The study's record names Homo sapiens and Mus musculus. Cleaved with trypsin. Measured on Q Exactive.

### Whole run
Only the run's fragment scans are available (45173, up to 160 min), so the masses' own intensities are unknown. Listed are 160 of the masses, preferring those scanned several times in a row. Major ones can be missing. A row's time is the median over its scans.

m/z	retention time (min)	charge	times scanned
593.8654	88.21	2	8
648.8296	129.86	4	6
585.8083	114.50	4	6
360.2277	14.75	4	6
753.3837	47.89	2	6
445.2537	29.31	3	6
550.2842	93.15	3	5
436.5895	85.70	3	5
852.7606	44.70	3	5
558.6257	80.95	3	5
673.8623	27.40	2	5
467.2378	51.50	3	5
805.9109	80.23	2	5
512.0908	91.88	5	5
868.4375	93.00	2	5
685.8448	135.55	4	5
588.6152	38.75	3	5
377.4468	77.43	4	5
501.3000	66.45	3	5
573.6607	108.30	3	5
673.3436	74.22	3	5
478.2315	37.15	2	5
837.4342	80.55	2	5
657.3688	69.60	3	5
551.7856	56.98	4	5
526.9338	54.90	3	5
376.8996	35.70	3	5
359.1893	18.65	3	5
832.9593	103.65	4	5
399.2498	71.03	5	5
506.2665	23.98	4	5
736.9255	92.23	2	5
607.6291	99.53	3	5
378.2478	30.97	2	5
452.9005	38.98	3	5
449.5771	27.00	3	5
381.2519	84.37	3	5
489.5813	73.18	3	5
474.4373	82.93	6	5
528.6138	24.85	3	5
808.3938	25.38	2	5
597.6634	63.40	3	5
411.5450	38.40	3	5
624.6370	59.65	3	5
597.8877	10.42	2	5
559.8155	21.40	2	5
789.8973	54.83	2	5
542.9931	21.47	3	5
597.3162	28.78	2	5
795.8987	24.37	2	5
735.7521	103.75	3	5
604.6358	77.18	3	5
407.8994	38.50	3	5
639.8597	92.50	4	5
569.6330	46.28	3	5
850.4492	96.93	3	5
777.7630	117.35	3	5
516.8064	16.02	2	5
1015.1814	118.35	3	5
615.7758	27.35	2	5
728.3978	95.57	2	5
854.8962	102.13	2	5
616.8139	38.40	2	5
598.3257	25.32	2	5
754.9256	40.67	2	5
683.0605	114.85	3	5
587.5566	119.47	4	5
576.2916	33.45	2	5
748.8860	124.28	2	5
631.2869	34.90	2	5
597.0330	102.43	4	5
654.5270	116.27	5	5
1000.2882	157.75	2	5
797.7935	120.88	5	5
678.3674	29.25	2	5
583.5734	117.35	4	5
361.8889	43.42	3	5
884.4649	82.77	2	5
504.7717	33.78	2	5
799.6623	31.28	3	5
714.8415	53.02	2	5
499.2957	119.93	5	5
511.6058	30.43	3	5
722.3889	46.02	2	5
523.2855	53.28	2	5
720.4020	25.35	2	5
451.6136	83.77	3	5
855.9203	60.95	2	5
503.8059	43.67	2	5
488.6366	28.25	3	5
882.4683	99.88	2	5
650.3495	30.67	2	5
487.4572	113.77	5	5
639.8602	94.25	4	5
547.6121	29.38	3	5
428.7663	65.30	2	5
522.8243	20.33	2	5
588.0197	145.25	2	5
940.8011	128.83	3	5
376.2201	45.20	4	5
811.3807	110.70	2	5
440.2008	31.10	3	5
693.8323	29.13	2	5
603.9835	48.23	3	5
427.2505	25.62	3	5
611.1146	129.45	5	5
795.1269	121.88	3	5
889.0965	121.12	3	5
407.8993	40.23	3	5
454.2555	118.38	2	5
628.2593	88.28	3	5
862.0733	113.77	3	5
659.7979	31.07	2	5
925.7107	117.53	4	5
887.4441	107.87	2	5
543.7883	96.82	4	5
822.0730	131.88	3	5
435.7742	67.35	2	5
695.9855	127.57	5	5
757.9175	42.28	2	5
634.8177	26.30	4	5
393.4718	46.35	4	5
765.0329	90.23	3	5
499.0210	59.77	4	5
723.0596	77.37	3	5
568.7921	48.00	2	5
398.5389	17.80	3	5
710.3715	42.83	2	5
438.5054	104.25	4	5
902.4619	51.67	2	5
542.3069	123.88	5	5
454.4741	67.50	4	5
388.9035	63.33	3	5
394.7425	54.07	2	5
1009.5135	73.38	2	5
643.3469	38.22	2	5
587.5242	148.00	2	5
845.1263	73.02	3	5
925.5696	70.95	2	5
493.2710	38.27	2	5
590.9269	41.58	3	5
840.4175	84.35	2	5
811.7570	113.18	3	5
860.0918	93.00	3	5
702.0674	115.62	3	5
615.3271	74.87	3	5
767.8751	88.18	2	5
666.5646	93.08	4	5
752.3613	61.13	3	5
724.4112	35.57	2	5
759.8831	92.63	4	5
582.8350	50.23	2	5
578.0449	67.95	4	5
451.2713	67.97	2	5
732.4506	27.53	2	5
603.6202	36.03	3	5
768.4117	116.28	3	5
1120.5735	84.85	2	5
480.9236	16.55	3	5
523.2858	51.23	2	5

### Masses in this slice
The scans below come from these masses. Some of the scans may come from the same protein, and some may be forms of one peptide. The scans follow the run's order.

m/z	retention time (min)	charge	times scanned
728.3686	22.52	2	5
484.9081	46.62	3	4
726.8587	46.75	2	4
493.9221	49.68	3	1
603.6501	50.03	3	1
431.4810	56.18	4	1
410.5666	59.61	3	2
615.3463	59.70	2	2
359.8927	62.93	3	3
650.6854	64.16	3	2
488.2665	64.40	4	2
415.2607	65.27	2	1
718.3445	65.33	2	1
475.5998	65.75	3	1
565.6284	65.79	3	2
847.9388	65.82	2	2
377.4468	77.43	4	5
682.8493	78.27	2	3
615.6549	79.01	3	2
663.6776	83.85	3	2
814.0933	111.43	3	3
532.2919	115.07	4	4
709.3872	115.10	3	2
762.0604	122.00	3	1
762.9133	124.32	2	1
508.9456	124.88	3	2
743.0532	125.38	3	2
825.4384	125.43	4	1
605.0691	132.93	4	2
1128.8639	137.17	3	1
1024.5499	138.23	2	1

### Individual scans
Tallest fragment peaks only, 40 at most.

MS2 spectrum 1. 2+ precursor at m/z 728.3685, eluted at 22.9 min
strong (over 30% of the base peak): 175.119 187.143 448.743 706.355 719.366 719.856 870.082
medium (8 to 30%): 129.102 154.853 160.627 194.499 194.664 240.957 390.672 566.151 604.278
Plausible peptides: unidentified

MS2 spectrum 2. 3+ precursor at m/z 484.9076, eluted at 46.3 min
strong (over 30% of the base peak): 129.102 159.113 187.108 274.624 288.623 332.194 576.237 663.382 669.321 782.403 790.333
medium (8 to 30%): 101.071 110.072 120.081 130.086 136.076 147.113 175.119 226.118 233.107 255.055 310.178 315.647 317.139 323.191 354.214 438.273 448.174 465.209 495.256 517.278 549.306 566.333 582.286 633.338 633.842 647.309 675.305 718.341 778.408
Plausible peptides: {"C[+57.0215]RMQVDPQKYK": 0.99}
Marked peaks: imm. Q (101.071), y1-H2O (129.102), y1-NH3 (130.086), imm. Y (136.076), y1 (147.113), internal-PQ (226.118), b4++ (288.623), y2 (310.178), b2 (317.139), y5++ (332.194), internal-PQK (354.214), y3 (438.273), b3 (448.174), internal-PQKY (517.278), y4-NH3 (549.306), y4 (566.333), b4 (576.237), a5 (647.309), y5 (663.382), b5 (675.305), y6 (778.408), b6 (790.333)

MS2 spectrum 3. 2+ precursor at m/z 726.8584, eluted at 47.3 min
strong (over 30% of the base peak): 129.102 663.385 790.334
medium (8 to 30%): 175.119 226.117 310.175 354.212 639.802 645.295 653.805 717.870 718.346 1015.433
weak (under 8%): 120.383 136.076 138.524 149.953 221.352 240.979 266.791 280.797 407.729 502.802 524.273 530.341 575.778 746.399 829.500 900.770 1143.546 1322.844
Same neutral mass as scan 2, at another charge. Shared peaks include that scan's b6, y2 and y5.
Plausible peptides: {"C[+57.0215]RMQVDPQKYK": 0.90}
Marked peaks: y1-H2O (129.102), imm. Y (136.076), internal-PQ (226.117), y2 (310.175), internal-PQK (354.212), b10-NH3++ (645.295), b10++ (653.805), y5 (663.385), parent-NH3++ (718.346), b6 (790.334), b8 (1015.433), b9 (1143.546)

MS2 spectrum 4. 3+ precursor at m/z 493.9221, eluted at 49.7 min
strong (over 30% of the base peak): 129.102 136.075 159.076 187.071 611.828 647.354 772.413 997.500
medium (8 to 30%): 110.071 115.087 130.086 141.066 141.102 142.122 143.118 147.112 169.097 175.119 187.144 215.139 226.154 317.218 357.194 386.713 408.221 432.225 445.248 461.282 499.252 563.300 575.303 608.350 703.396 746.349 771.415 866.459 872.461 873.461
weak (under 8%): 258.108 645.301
Plausible peptides: {"DAAPKMYKEEGLK": 0.99}
Marked peaks: y1-H2O (129.102), y1-NH3 (130.086), imm. Y (136.075), internal-AP-CO (141.102), y1 (147.112), a2 (159.076), internal-AP (169.097), b2 (187.071), internal-PK (226.154), b3 (258.108), y3 (317.218), internal-PKM (357.194), y10+++ (408.221), y8++ (499.252), y9++ (563.300), y5 (575.303), y10++ (611.828), y6 (703.396), y7 (866.459), y8 (997.500)

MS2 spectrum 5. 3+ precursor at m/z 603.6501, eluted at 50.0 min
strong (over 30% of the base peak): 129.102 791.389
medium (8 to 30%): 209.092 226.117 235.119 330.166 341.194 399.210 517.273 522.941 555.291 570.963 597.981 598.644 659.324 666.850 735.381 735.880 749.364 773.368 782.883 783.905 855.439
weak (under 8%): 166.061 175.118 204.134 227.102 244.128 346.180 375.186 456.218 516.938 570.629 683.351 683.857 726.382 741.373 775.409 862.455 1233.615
Plausible peptides: {"VKTDRPLPENPYHSR": 0.99}
Marked peaks: y1 (175.118), y5++ (330.166), y3 (399.210), y14+++ (570.629), y14+++ iso1 (570.963), y5 (659.324), y11++ (683.351), y11++ iso1 (683.857), y6 (773.368), y13-NH3++ (782.883), y13++ (791.389), y14++ (855.439)
Probable co-eluting peptide: DKPHVNVGTIGHVDHGK/3 at m/z 603.98, with y2 (204.134), b2 (244.128), y3 (341.194), y4 (456.218), y5 (555.291), y7 (749.364), y8 (862.455)

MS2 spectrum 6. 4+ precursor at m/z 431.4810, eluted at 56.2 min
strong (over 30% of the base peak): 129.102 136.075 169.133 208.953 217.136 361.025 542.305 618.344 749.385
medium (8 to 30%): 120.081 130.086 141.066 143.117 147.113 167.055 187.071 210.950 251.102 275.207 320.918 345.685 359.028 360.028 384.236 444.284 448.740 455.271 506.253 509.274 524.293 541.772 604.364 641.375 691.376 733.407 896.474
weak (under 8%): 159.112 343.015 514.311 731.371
Plausible peptides: {"VRQASVADYEETVKK": 0.99}
Marked peaks: b2-NH3++ (120.081), y1-H2O (129.102), y1-NH3 (130.086), imm. Y (136.075), y1 (147.113), y4+++ (159.112), y2 (275.207), b3 (384.236), y7++ (448.740), b4 (455.271), y8++ (506.253), a5 (514.311), b5-H2O (524.293), y9++ (541.772), b5 (542.305), y5 (604.364), b6 (641.375), y6 (733.407), y7 (896.474)

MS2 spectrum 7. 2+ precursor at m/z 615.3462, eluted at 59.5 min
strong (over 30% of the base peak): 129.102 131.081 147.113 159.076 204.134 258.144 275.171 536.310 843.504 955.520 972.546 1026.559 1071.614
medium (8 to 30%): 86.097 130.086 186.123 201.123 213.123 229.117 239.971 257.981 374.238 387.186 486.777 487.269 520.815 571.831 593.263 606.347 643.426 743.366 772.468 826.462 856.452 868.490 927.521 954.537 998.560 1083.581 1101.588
Plausible peptides: {"SAVEAERLVAGK": 0.99}
Marked peaks: imm. L/I (86.097), y1-H2O (129.102), y1-NH3 (130.086), a2 (131.081), y1 (147.113), b2 (159.076), y2-H2O (186.123), internal-VE-CO (201.123), y2 (204.134), internal-VE (229.117), b3 (258.144), y3 (275.171), y4 (374.238), b4 (387.186), y9++ (486.777), y10++ (536.310), y11++ (571.831), y6 (643.426), b7 (743.366), y7 (772.468), y8 (843.504), b8 (856.452), a9 (927.521), y9-H2O (954.537), b9 (955.520), y9 (972.546), a10 (998.560), b10 (1026.559), y10 (1071.614), b11 (1083.581)

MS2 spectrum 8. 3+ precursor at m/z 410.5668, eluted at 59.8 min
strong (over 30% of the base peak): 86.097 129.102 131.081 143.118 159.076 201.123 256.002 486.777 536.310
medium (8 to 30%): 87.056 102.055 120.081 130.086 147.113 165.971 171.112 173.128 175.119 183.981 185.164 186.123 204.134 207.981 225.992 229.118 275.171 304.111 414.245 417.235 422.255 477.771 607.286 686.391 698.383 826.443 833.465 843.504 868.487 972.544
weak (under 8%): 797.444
Same neutral mass as scan 7, at another charge and at about the same time. Recurring here: scan 7's b2, y1, y2, y3, y8, y9, y9++ and y10++.
Plausible peptides: {"SAVEAERLVAGK": 0.99}
Marked peaks: imm. L/I (86.097), imm. E (102.055), y1-H2O (129.102), y1-NH3 (130.086), a2 (131.081), internal-AV-CO (143.118), y1 (147.113), b2 (159.076), internal-AV (171.112), y2-H2O (186.123), internal-VE-CO (201.123), y2 (204.134), internal-VE (229.118), y3 (275.171), y8++ (422.255), y9-H2O++ (477.771), y9++ (486.777), y10++ (536.310), y8 (843.504), y9 (972.544)

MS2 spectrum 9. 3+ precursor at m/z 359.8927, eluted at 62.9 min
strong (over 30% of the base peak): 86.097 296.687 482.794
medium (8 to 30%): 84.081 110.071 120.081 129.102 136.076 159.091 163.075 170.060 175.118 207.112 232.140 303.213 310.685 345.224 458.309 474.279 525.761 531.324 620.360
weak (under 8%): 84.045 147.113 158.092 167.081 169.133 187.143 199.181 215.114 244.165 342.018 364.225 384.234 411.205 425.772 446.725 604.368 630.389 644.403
Plausible peptides: {"LNRVHLLGR": 0.99}
Marked peaks: imm. L/I (86.097), imm. H (110.071), y1-NH3 (158.092), y1 (175.118), y2-NH3 (215.114), y2 (232.140), b5++ (310.685), y3 (345.224), b3 (384.234), y7++ (425.772), y4 (458.309), y8-NH3++ (474.279), y8++ (482.794), b5 (620.360)

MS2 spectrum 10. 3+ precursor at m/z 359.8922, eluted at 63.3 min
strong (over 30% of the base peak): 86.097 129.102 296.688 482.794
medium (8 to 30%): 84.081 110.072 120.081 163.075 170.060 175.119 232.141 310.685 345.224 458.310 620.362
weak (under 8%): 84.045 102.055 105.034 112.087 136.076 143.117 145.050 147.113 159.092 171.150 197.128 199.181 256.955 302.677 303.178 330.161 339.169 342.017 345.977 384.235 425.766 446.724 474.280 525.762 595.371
Same precursor as scan 9 and at about the same time. Recurring here: that scan's b3, b5, b5++, y1, y2, y3, y4 and y8++.
Plausible peptides: {"LNRVHLLGR": 0.99}
Marked peaks: imm. L/I (86.097), imm. H (110.072), imm. R-NH3 (112.087), y1 (175.119), y2 (232.141), b5++ (310.685), y3 (345.224), b3 (384.235), y4 (458.310), y8-NH3++ (474.280), y8++ (482.794), y5 (595.371), b5 (620.362)

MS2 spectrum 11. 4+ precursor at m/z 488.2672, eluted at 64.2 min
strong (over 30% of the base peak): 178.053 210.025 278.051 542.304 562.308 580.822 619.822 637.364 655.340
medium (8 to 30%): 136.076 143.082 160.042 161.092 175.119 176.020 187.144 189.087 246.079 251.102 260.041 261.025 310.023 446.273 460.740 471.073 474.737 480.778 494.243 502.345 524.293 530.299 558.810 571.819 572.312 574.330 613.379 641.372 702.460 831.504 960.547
Against scan 6, the neutral mass is about 227.14 Da heavier. Recurring here: that scan's b5 and b6. Moved by the same mass, divided by the ion's charge: that scan's y2 to 502.345 (y4 here), y5 to 831.504 (y7 here), y6 to 960.547 (y8 here), y7++ to 562.308 (y9++ here), y8++ to 619.822 (y10++ here).
Plausible peptides: {"VRQASVADYEETVKKAR": 0.99}
Marked peaks: imm. Y (136.076), y1 (175.119), y8++ (480.778), y4 (502.345), b5-H2O (524.293), b5 (542.304), y9++ (562.308), a6 (613.379), y10++ (619.822), b6 (641.372), y11++ (655.340), y6 (702.460), y7 (831.504), y8 (960.547)

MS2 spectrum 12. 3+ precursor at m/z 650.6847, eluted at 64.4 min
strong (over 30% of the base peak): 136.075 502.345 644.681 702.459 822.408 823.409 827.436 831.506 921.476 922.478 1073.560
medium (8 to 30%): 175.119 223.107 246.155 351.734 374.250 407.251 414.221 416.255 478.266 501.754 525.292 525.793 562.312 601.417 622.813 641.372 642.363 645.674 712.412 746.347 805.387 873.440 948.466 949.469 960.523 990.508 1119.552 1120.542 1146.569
Same neutral mass as scan 11, at another charge and at about the same time. Shared peaks include that scan's b6, y1, y4, y6, y7 and y9++.
Plausible peptides: {"VRQASVADYEETVKKAR": 0.99}
Marked peaks: imm. Y (136.075), y1 (175.119), y2 (246.155), y6++ (351.734), y3 (374.250), y7-H2O++ (407.251), b8++ (414.221), y7++ (416.255), y4 (502.345), y9++ (562.312), y5 (601.417), b6 (641.372), parent-H2O+++ (644.681), y6 (702.459), b7 (712.412), b8 (827.436), y7 (831.506), b9 (990.508)

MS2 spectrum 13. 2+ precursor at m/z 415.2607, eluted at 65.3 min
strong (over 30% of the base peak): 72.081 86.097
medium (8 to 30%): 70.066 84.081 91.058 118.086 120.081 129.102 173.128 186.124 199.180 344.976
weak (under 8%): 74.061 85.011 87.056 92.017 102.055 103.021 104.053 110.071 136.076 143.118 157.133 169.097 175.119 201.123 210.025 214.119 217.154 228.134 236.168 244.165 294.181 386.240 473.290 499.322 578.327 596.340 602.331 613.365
Plausible peptides: {"GKTVINVV": 0.99}
Marked peaks: imm. V (72.081), imm. T (74.061), imm. K-NH3 (84.081), imm. L/I (86.097), imm. N (87.056), y1 (118.086), b2-NH3 (169.097), internal-TV-CO (173.128), b2 (186.124), internal-TV (201.123), internal-NV (214.119), y2 (217.154), internal-IN (228.134), b4 (386.240), b5 (499.322), b6-NH3 (596.340), b6 (613.365)

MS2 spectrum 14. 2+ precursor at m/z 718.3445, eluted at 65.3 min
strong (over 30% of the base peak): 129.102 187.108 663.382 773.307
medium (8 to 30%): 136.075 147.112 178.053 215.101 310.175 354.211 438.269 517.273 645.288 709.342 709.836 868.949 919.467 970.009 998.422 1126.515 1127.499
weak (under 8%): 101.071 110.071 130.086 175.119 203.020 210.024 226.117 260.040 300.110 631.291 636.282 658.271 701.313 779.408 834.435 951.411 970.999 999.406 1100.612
Relative to scan 2, this peptide measures about 17.03 Da lighter. The peaks in common include scan 2's y1, y2, y3 and y5. Moved by the same mass: scan 2's b2 to 300.110, b5 to 658.271, b6 to 773.307.
Plausible peptides: {"C[+39.9949]RMQVDPQKYK": 0.75}
Marked peaks: imm. Q (101.071), y1-H2O (129.102), y1-NH3 (130.086), imm. Y (136.075), y1 (147.112), internal-VD-CO (187.108), internal-VD (215.101), internal-PQ (226.117), b2 (300.110), y2 (310.175), internal-PQK (354.211), y3 (438.269), internal-PQKY (517.273), b10-H2O++ (636.282), b10++ (645.288), b5 (658.271), y5 (663.382), parent-H2O++ (709.342), parent-NH3++ (709.836), b6 (773.307), b8 (998.422), b9 (1126.515)

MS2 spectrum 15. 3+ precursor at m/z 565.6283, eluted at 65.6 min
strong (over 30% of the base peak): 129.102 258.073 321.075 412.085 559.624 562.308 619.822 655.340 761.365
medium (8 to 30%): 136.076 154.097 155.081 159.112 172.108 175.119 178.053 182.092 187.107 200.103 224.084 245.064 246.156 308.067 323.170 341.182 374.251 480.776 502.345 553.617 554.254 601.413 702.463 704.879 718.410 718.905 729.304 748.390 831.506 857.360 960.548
Compared with scan 12, the neutral mass is about 255.17 Da lighter. The peaks in common include scan 12's y1, y2, y3, y4, y5, y6, y7 and y9++.
Plausible peptides: {"QASVADYEETVKKAR": 0.99}
Marked peaks: imm. Y (136.076), internal-SV-CO (159.112), a2 (172.108), y1 (175.119), b2-H2O (182.092), internal-SV (187.107), b2 (200.103), y2 (246.156), y3 (374.251), y8++ (480.776), y4 (502.345), b6-H2O (554.254), parent-H2O+++ (559.624), y9++ (562.308), y5 (601.413), y10++ (619.822), y11++ (655.340), y6 (702.463), y12++ (704.879), y13++ (748.390), y7 (831.506), y8 (960.548)

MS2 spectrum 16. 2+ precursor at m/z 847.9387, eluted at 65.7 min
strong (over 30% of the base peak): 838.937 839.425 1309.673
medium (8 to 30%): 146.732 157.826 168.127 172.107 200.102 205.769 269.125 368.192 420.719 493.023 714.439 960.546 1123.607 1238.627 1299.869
Plausible peptides: {"QASVADYEETVKKAR": 0.90}
Marked peaks: a2 (172.107), b2 (200.102), b3-H2O (269.125), b4-H2O (368.192), parent-H2O++ (838.937), parent-NH3++ (839.425), y8 (960.546), y9 (1123.607), y10 (1238.627), y11 (1309.673)

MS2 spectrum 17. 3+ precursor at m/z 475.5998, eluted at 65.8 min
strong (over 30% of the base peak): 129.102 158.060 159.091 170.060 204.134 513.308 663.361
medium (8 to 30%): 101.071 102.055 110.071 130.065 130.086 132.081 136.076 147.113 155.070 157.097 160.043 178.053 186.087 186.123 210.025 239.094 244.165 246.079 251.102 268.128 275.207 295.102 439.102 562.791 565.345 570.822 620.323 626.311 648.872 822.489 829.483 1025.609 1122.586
Plausible peptides: {"VGQDPVLRQVEGK": 0.99}
Marked peaks: imm. Q (101.071), imm. E (102.055), a2 (129.102), y1-NH3 (130.086), y1 (147.113), b2 (157.097), internal-GQ (186.087), y2-H2O (186.123), y2 (204.134), b3-NH3 (268.128), y9++ (513.308), y10++ (570.822), y12++ (663.361), y7 (829.483), y9 (1025.609)

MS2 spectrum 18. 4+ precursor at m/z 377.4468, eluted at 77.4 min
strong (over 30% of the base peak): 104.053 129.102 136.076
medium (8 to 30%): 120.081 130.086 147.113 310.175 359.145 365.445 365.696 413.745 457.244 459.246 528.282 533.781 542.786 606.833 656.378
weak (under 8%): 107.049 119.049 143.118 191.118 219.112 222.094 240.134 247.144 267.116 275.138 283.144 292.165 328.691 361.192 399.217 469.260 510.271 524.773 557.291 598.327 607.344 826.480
Plausible peptides: {"MYKEEGLKAFYK": 0.99}
Marked peaks: imm. M (104.053), imm. F (120.081), y1-H2O (129.102), y1-NH3 (130.086), imm. Y (136.076), y1 (147.113), internal-AF-CO (191.118), internal-AF (219.112), a2 (267.116), y2-H2O (292.165), y2 (310.175), y5++ (328.691), y7++ (413.745), y3 (457.244), y11+++ (459.246), y8-H2O++ (469.260), y4-H2O (510.271), y4 (528.282), y9-H2O++ (533.781), y9++ (542.786), y10++ (606.833), y5 (656.378), y7 (826.480)

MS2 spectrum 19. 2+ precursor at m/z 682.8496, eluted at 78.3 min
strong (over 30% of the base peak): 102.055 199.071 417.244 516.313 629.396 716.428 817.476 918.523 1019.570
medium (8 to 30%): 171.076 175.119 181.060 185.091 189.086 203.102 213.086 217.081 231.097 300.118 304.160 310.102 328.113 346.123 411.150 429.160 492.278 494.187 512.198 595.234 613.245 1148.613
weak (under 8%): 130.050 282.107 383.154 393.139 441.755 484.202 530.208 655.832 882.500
Plausible peptides: {"ESETTTSLVLER": 0.99}
Marked peaks: a1 (102.055), y1 (175.119), internal-TT-H2O (185.091), a2 (189.086), b2-H2O (199.071), internal-TT (203.102), internal-ET-H2O (213.086), b2 (217.081), internal-ET (231.097), y2 (304.160), b3-H2O (328.113), b3 (346.123), y3 (417.244), b4-H2O (429.160), y4 (516.313), b5-H2O (530.208), y5 (629.396), y6 (716.428), y7 (817.476), y8 (918.523), y9 (1019.570), y10 (1148.613)

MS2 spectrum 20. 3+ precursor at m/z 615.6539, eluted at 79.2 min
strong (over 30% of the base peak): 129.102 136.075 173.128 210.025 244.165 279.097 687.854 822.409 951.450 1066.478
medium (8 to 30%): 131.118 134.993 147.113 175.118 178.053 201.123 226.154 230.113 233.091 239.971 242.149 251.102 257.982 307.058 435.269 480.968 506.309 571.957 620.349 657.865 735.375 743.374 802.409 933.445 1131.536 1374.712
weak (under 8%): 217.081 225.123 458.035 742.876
Plausible peptides: {"IQTQPGYAN[+0.9840]TLRDAAPK": 0.65}
Marked peaks: y1-H2O (129.102), imm. Y (136.075), y1 (147.113), b2-NH3 (225.123), y2-H2O (226.154), b2 (242.149), y2 (244.165), y13++ (687.854), y14-H2O++ (742.876), y14-NH3++ (743.374), y15++ (802.409), y13 (1374.712)

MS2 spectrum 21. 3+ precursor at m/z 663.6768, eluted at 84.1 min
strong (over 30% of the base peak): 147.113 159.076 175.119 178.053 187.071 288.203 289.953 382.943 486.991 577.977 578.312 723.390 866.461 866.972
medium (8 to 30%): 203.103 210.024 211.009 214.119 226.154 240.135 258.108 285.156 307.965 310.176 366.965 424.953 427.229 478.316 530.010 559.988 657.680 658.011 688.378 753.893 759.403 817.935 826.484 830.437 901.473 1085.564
Compared with scan 18, this peptide measures about 482.25 Da heavier. Shared peaks include scan 18's y1, y2 and y7.
Plausible peptides: {"DAAPKMYKEEGLKAFYK": 0.99}
Marked peaks: y1 (147.113), a2 (159.076), b2 (187.071), internal-AAP (240.135), b3 (258.108), y2 (310.176), y14+++ (577.977), y14+++ iso1 (578.312), parent-H2O+++ (657.680), parent-H2O+++ iso1 (658.011), y12++ (753.893), y13++ (817.935), y7 (826.484), y14++ (866.461)

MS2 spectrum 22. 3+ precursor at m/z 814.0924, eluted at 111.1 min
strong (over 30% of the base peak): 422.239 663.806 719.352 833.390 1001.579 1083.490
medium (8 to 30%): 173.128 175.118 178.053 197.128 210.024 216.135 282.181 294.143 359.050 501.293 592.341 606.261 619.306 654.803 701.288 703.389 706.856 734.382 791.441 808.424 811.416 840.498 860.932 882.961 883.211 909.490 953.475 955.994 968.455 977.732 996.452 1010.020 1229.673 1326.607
Plausible peptides: {"RSTC[+57.0215]TINYSKDLPLAQGIKFQ": 0.99}
Marked peaks: internal-SK (216.135), internal-PLA (282.181), y2 (294.143), y3 (422.239), y9++ (501.293), y5 (592.341), b5 (606.261), b11-H2O++ (654.803), b11++ (663.806), y6-NH3 (703.389), b6 (719.352), y7 (791.441), parent-NH3+++ (808.424), b7 (833.390), b15++ (860.932), y16-NH3++ (909.490), b17++ (953.475), a8 (968.455), b8 (996.452), y9 (1001.579), b18++ (1010.020), b9 (1083.490), y11 (1229.673), b11 (1326.607)

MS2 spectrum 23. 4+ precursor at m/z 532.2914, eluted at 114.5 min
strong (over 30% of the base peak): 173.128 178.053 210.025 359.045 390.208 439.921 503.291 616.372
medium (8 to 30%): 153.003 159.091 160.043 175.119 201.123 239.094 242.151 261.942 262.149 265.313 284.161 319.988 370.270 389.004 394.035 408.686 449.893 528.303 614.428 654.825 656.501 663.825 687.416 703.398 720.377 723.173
Plausible peptides: {"SLETEHKALTSEIALLQSR": 0.90}
Marked peaks: a2 (173.128), y1 (175.119), b2 (201.123), internal-LQ (242.151), y2 (262.149), y3 (390.208), y4 (503.291), y5 (616.372), b12-H2O++ (654.825), b12++ (663.825), y6 (687.416), b13++ (720.377)

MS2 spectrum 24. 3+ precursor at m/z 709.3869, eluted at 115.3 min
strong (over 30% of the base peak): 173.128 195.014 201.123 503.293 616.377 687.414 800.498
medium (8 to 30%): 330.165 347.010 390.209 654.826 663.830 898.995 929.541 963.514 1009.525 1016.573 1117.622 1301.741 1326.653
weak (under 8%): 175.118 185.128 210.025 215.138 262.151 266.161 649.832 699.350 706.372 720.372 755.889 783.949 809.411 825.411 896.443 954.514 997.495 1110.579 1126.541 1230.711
The same neutral mass as scan 23, at another charge. The peaks in common include that scan's b12++, b13++, y1, y2, y3, y4, y5 and y6.
Plausible peptides: {"SLETEHKALTSEIALLQSR": 0.99}
Marked peaks: a2 (173.128), y1 (175.118), internal-AL (185.128), b2 (201.123), internal-LT (215.138), y2 (262.151), internal-HK (266.161), b3 (330.165), y3 (390.209), y4 (503.293), y5 (616.377), b12-H2O++ (654.826), b12++ (663.830), y6 (687.414), b13++ (720.372), b14++ (755.889), y14++ (783.949), y7 (800.498), b7 (825.411), b8 (896.443), y16++ (898.995), y8 (929.541), y17-H2O++ (954.514), y17++ (963.514), b9 (1009.525), y9 (1016.573), b10 (1110.579), y10 (1117.622), y11 (1230.711), y12 (1301.741), b12 (1326.653)

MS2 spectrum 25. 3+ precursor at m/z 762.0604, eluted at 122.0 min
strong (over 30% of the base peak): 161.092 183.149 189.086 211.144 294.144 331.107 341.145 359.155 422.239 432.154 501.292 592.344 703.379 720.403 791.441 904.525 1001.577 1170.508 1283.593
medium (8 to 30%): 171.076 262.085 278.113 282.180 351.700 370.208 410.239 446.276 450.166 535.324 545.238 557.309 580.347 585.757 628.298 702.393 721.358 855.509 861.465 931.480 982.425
Against scan 22, this peptide measures about 156.10 Da lighter. Recurring here: scan 22's y2, y3, y5, y7, y9 and y9++. Moved by the same mass, divided by the ion's charge: scan 22's b5 to 450.166 (b4 here), b11 to 1170.508 (b10 here), b11++ to 585.757 (b10++ here).
Plausible peptides: {"STC[+57.0215]TINYSKDLPLAQGIKFQ": 0.99}
Marked peaks: a2 (161.092), b2-H2O (171.076), internal-LP-CO (183.149), b2 (189.086), internal-LP (211.144), internal-TC[+57.0215] (262.085), internal-NY (278.113), internal-PLA (282.180), y2 (294.144), b3-H2O (331.107), internal-LAQG (370.208), internal-PLAQ (410.239), y3 (422.239), b4-H2O (432.154), internal-GIKF (446.276), b4 (450.166), y9++ (501.292), y4 (535.324), b5-H2O (545.238), internal-PLAQGI (580.347), b10++ (585.757), y5 (592.344), y6-NH3 (703.379), y6 (720.403), y7 (791.441), y15++ (861.465), y8 (904.525), y9 (1001.577), b10 (1170.508), b11 (1283.593)

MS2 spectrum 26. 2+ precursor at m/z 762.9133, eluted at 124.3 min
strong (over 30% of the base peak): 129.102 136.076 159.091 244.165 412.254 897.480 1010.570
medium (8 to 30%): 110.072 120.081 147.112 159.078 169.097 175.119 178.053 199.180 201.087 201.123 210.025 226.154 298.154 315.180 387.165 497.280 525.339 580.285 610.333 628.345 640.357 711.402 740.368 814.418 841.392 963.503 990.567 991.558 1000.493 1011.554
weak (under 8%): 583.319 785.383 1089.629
Plausible peptides: {"EAWKIWADIPAPK": 0.99}
Marked peaks: y1-H2O (129.102), y1 (147.112), imm. W (159.091), internal-PA (169.097), b2 (201.087), y2-H2O (226.154), y2 (244.165), internal-WK (315.180), b3 (387.165), y4 (412.254), y5 (525.339), b5-H2O (610.333), b5 (628.345), y7 (711.402), b6 (814.418), y8 (897.480), b8 (1000.493), y9 (1010.570)

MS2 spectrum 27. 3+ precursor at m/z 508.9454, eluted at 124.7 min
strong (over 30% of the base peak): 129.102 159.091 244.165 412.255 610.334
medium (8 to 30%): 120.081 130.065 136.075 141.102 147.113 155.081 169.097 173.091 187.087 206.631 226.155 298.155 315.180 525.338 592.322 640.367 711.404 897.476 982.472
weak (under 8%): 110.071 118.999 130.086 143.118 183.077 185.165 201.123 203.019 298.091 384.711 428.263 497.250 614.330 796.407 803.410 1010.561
Same neutral mass as scan 26, at another charge and at about the same time. The peaks in common include scan 26's y1, y2, y4, y5, y7, y8 and y9.
Plausible peptides: {"EAWKIWADIPAPK": 0.99}
Marked peaks: y1-H2O (129.102), y1-NH3 (130.086), internal-PA-CO (141.102), y1 (147.113), imm. W (159.091), internal-PA (169.097), a2 (173.091), b2-H2O (183.077), y4++ (206.631), y2-H2O (226.155), y2 (244.165), internal-WK (315.180), y4 (412.255), internal-WKI (428.263), b4-H2O (497.250), y5 (525.338), b5-H2O (610.334), y6 (640.367), y7 (711.404), b6-H2O (796.407), y8 (897.476), b8-H2O (982.472), y9 (1010.561)

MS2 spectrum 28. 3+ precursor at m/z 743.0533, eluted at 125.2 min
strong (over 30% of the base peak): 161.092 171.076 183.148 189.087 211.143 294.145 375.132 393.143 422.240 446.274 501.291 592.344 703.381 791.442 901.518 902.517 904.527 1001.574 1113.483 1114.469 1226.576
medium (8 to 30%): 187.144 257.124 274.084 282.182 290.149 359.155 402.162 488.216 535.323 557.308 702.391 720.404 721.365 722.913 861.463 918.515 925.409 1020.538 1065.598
Relative to scan 25, the neutral mass is about 57.02 Da lighter. Recurring here: that scan's y4, y5, y6, y7, y8, y9, y9++ and y15++. Moved by the same mass: that scan's b4 to 393.143, b10 to 1113.483, b11 to 1226.576.
Plausible peptides: {"STCTINYSKDLPLAQGIKFQ": 0.99}
Marked peaks: a2 (161.092), b2-H2O (171.076), internal-LP-CO (183.148), b2 (189.087), internal-LP (211.143), internal-AQG (257.124), b3-H2O (274.084), internal-PLA (282.182), y2 (294.145), b4-H2O (375.132), b4 (393.143), y3 (422.240), internal-GIKF (446.274), b5-H2O (488.216), y9++ (501.291), y4 (535.323), y5 (592.344), y6-NH3 (703.381), y6 (720.404), y13++ (722.913), y7 (791.442), y15++ (861.463), y8 (904.527), y9 (1001.574), b10 (1113.483), b11 (1226.576)

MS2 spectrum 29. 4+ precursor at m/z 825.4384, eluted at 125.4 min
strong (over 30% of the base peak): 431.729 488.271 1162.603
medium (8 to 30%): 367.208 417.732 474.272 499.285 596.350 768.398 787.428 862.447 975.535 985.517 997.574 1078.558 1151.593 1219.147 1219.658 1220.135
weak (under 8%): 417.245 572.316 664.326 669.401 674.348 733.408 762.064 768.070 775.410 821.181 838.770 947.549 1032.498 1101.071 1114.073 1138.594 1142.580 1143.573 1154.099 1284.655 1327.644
Plausible peptides: {"RTPLQHELPAWSERPPTFGTPLLQEAQAK": 0.90}
Marked peaks: b6++ (367.208), y4 (417.245), b7++ (431.729), b8++ (488.271), y9++ (499.285), b10++ (572.316), b5 (596.350), y6 (674.348), b6 (733.408), b20+++ (768.070), b20+++ iso1 (768.398), y21+++ (775.410), y7 (787.428), parent-NH3++++ (821.181), b7 (862.447), b8 (975.535), y18++ (985.517), y9 (997.574), y19++ (1078.558), b19++ (1101.071), y20++ (1114.073), y11-NH3 (1138.594), b20-H2O++ (1142.580), b20++ (1151.593), y21-NH3++ (1154.099), y21++ (1162.603), y22++ (1219.147), y22++ iso1 (1219.658)

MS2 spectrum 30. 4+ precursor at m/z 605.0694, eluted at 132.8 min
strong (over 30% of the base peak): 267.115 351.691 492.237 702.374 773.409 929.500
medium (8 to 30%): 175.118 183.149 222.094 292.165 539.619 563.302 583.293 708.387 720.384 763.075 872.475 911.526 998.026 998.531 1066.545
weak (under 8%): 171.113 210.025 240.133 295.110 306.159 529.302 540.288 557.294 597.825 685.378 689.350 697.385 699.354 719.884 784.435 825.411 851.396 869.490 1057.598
Plausible peptides: {"MYKEEGLKAFYKGVAPLWMR": 0.99}
Marked peaks: internal-GL (171.113), y1 (175.118), a2 (267.115), internal-YK (292.165), b2 (295.110), y2 (306.159), y5++ (351.691), y3 (492.237), y9++ (529.302), y5 (702.374), y18+++ (708.387), y12++ (719.884), y12++ iso1 (720.384), y6 (773.409), b7 (851.396), y7 (872.475), y8 (929.500), y17++ (998.026), y17++ iso1 (998.531), y9 (1057.598)

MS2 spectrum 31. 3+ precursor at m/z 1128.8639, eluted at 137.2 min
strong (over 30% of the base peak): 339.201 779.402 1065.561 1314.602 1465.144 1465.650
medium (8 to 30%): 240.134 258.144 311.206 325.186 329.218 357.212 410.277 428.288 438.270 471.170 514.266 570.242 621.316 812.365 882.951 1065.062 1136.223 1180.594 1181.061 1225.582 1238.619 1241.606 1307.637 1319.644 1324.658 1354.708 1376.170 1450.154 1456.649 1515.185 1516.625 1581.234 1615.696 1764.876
Plausible peptides: {"GLSVVPDEEVIEMYEGSHVPLEQMSDFYGK": 0.60}
Marked peaks: b3-H2O (240.134), b3 (258.144), a4 (329.218), b4-H2O (339.201), b4 (357.212), b5-H2O (438.270), internal-PDEE (471.170), y4 (514.266), internal-PDEEV (570.242), y11 (1314.602), y25++ (1465.144), y25++ iso1 (1465.650)

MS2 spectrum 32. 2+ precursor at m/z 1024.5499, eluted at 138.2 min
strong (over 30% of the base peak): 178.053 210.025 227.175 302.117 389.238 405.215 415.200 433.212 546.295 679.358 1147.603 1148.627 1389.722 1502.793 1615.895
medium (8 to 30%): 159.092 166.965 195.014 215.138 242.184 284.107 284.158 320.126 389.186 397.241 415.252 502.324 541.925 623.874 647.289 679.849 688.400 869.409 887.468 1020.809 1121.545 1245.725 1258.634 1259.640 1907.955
Plausible peptides: {"MSTLLINQPQYAWLKEL": 0.99}
Marked peaks: imm. W (159.092), internal-TL (215.138), internal-LL (227.175), internal-LK (242.184), b3-H2O (302.117), b3 (320.126), y3 (389.238), a4 (405.215), b4-H2O (415.200), internal-STLL (415.252), b4 (433.212), y4 (502.324), b5 (546.295), y5 (688.400), y9 (1147.603), y10-NH3 (1258.634), y10-NH3 iso1 (1259.640), y11 (1389.722), y12 (1502.793), y13 (1615.895)

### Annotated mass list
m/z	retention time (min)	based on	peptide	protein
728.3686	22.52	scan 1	unknown	-
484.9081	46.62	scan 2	C[+57.0215]RMQVDPQKYK	SLC25A3
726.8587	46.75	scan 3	C[+57.0215]RMQVDPQKYK	SLC25A3
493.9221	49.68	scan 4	DAAPKMYKEEGLK	SLC25A3
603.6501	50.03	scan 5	VKTDRPLPENPYHSR	NDUFA8
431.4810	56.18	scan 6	VRQASVADYEETVKK	ALDH7A1
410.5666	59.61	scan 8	SAVEAERLVAGK	RPN1
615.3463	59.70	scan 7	SAVEAERLVAGK	RPN1
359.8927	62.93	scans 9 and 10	LNRVHLLGR	SSBP1
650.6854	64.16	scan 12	VRQASVADYEETVKKAR	ALDH7A1
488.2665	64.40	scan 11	VRQASVADYEETVKKAR	ALDH7A1
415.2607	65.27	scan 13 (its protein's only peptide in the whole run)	GKTVINVV	RTN4IP1 (rests on one peptide)
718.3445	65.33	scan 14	C[+39.9949]RMQVDPQKYK (uncertain)	SLC25A3, if the peptide is right
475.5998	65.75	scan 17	VGQDPVLRQVEGK	SSBP1
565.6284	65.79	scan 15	QASVADYEETVKKAR	ALDH7A1
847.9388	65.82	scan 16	QASVADYEETVKKAR	ALDH7A1
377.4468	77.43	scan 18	MYKEEGLKAFYK	SLC25A3
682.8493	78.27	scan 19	ESETTTSLVLER	SSBP1
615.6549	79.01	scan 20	IQTQPGYAN[+0.9840]TLRDAAPK (uncertain)	SLC25A3, if the peptide is right
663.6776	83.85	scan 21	DAAPKMYKEEGLKAFYK	SLC25A3
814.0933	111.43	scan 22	RSTC[+57.0215]TINYSKDLPLAQGIKFQ	ALDH7A1
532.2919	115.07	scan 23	SLETEHKALTSEIALLQSR	RPN1
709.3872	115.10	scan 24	SLETEHKALTSEIALLQSR	RPN1
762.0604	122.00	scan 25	STC[+57.0215]TINYSKDLPLAQGIKFQ	ALDH7A1
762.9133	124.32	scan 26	EAWKIWADIPAPK	ALDH7A1
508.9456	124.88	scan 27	EAWKIWADIPAPK	ALDH7A1
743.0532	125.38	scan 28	STCTINYSKDLPLAQGIKFQ	ALDH7A1
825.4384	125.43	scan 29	RTPLQHELPAWSERPPTFGTPLLQEAQAK	NT5DC3
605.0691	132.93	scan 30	MYKEEGLKAFYKGVAPLWMR	SLC25A3
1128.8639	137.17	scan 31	GLSVVPDEEVIEMYEGSHVPLEQMSDFYGK (uncertain)	NT5DC3, if the peptide is right
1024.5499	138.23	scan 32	MSTLLINQPQYAWLKEL	ALDH7A1

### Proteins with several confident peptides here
- Scans 2, 3, 4, 18, 21 and 30: 5 peptides of Solute carrier family 25 member 3 (SLC25A3, Q00325). These scans cover residues 91-101 and 202-226 of its 362 residues. Scans 14 and 20 may belong here too.
- Scans 6, 11, 12, 15, 16, 22, 25, 26, 27, 28 and 32: 7 peptides of Alpha-aminoadipic semialdehyde dehydrogenase (ALDH7A1, P49419). These scans cover residues 29-45, 80-109 and 519-539 of its 539 residues.
- Scans 7, 8, 23 and 24: 2 peptides of Dolichyl-diphosphooligosaccharide--protein glycosyltransferase subunit 1 (RPN1, P04843). These scans cover residues 518-536 and 565-576 of its 607 residues.
- Scans 9, 10, 17 and 19: 3 peptides of Single-stranded DNA-binding protein, mitochondrial (SSBP1, Q04837). These scans cover residues 17-28 and 30-51 of its 148 residues.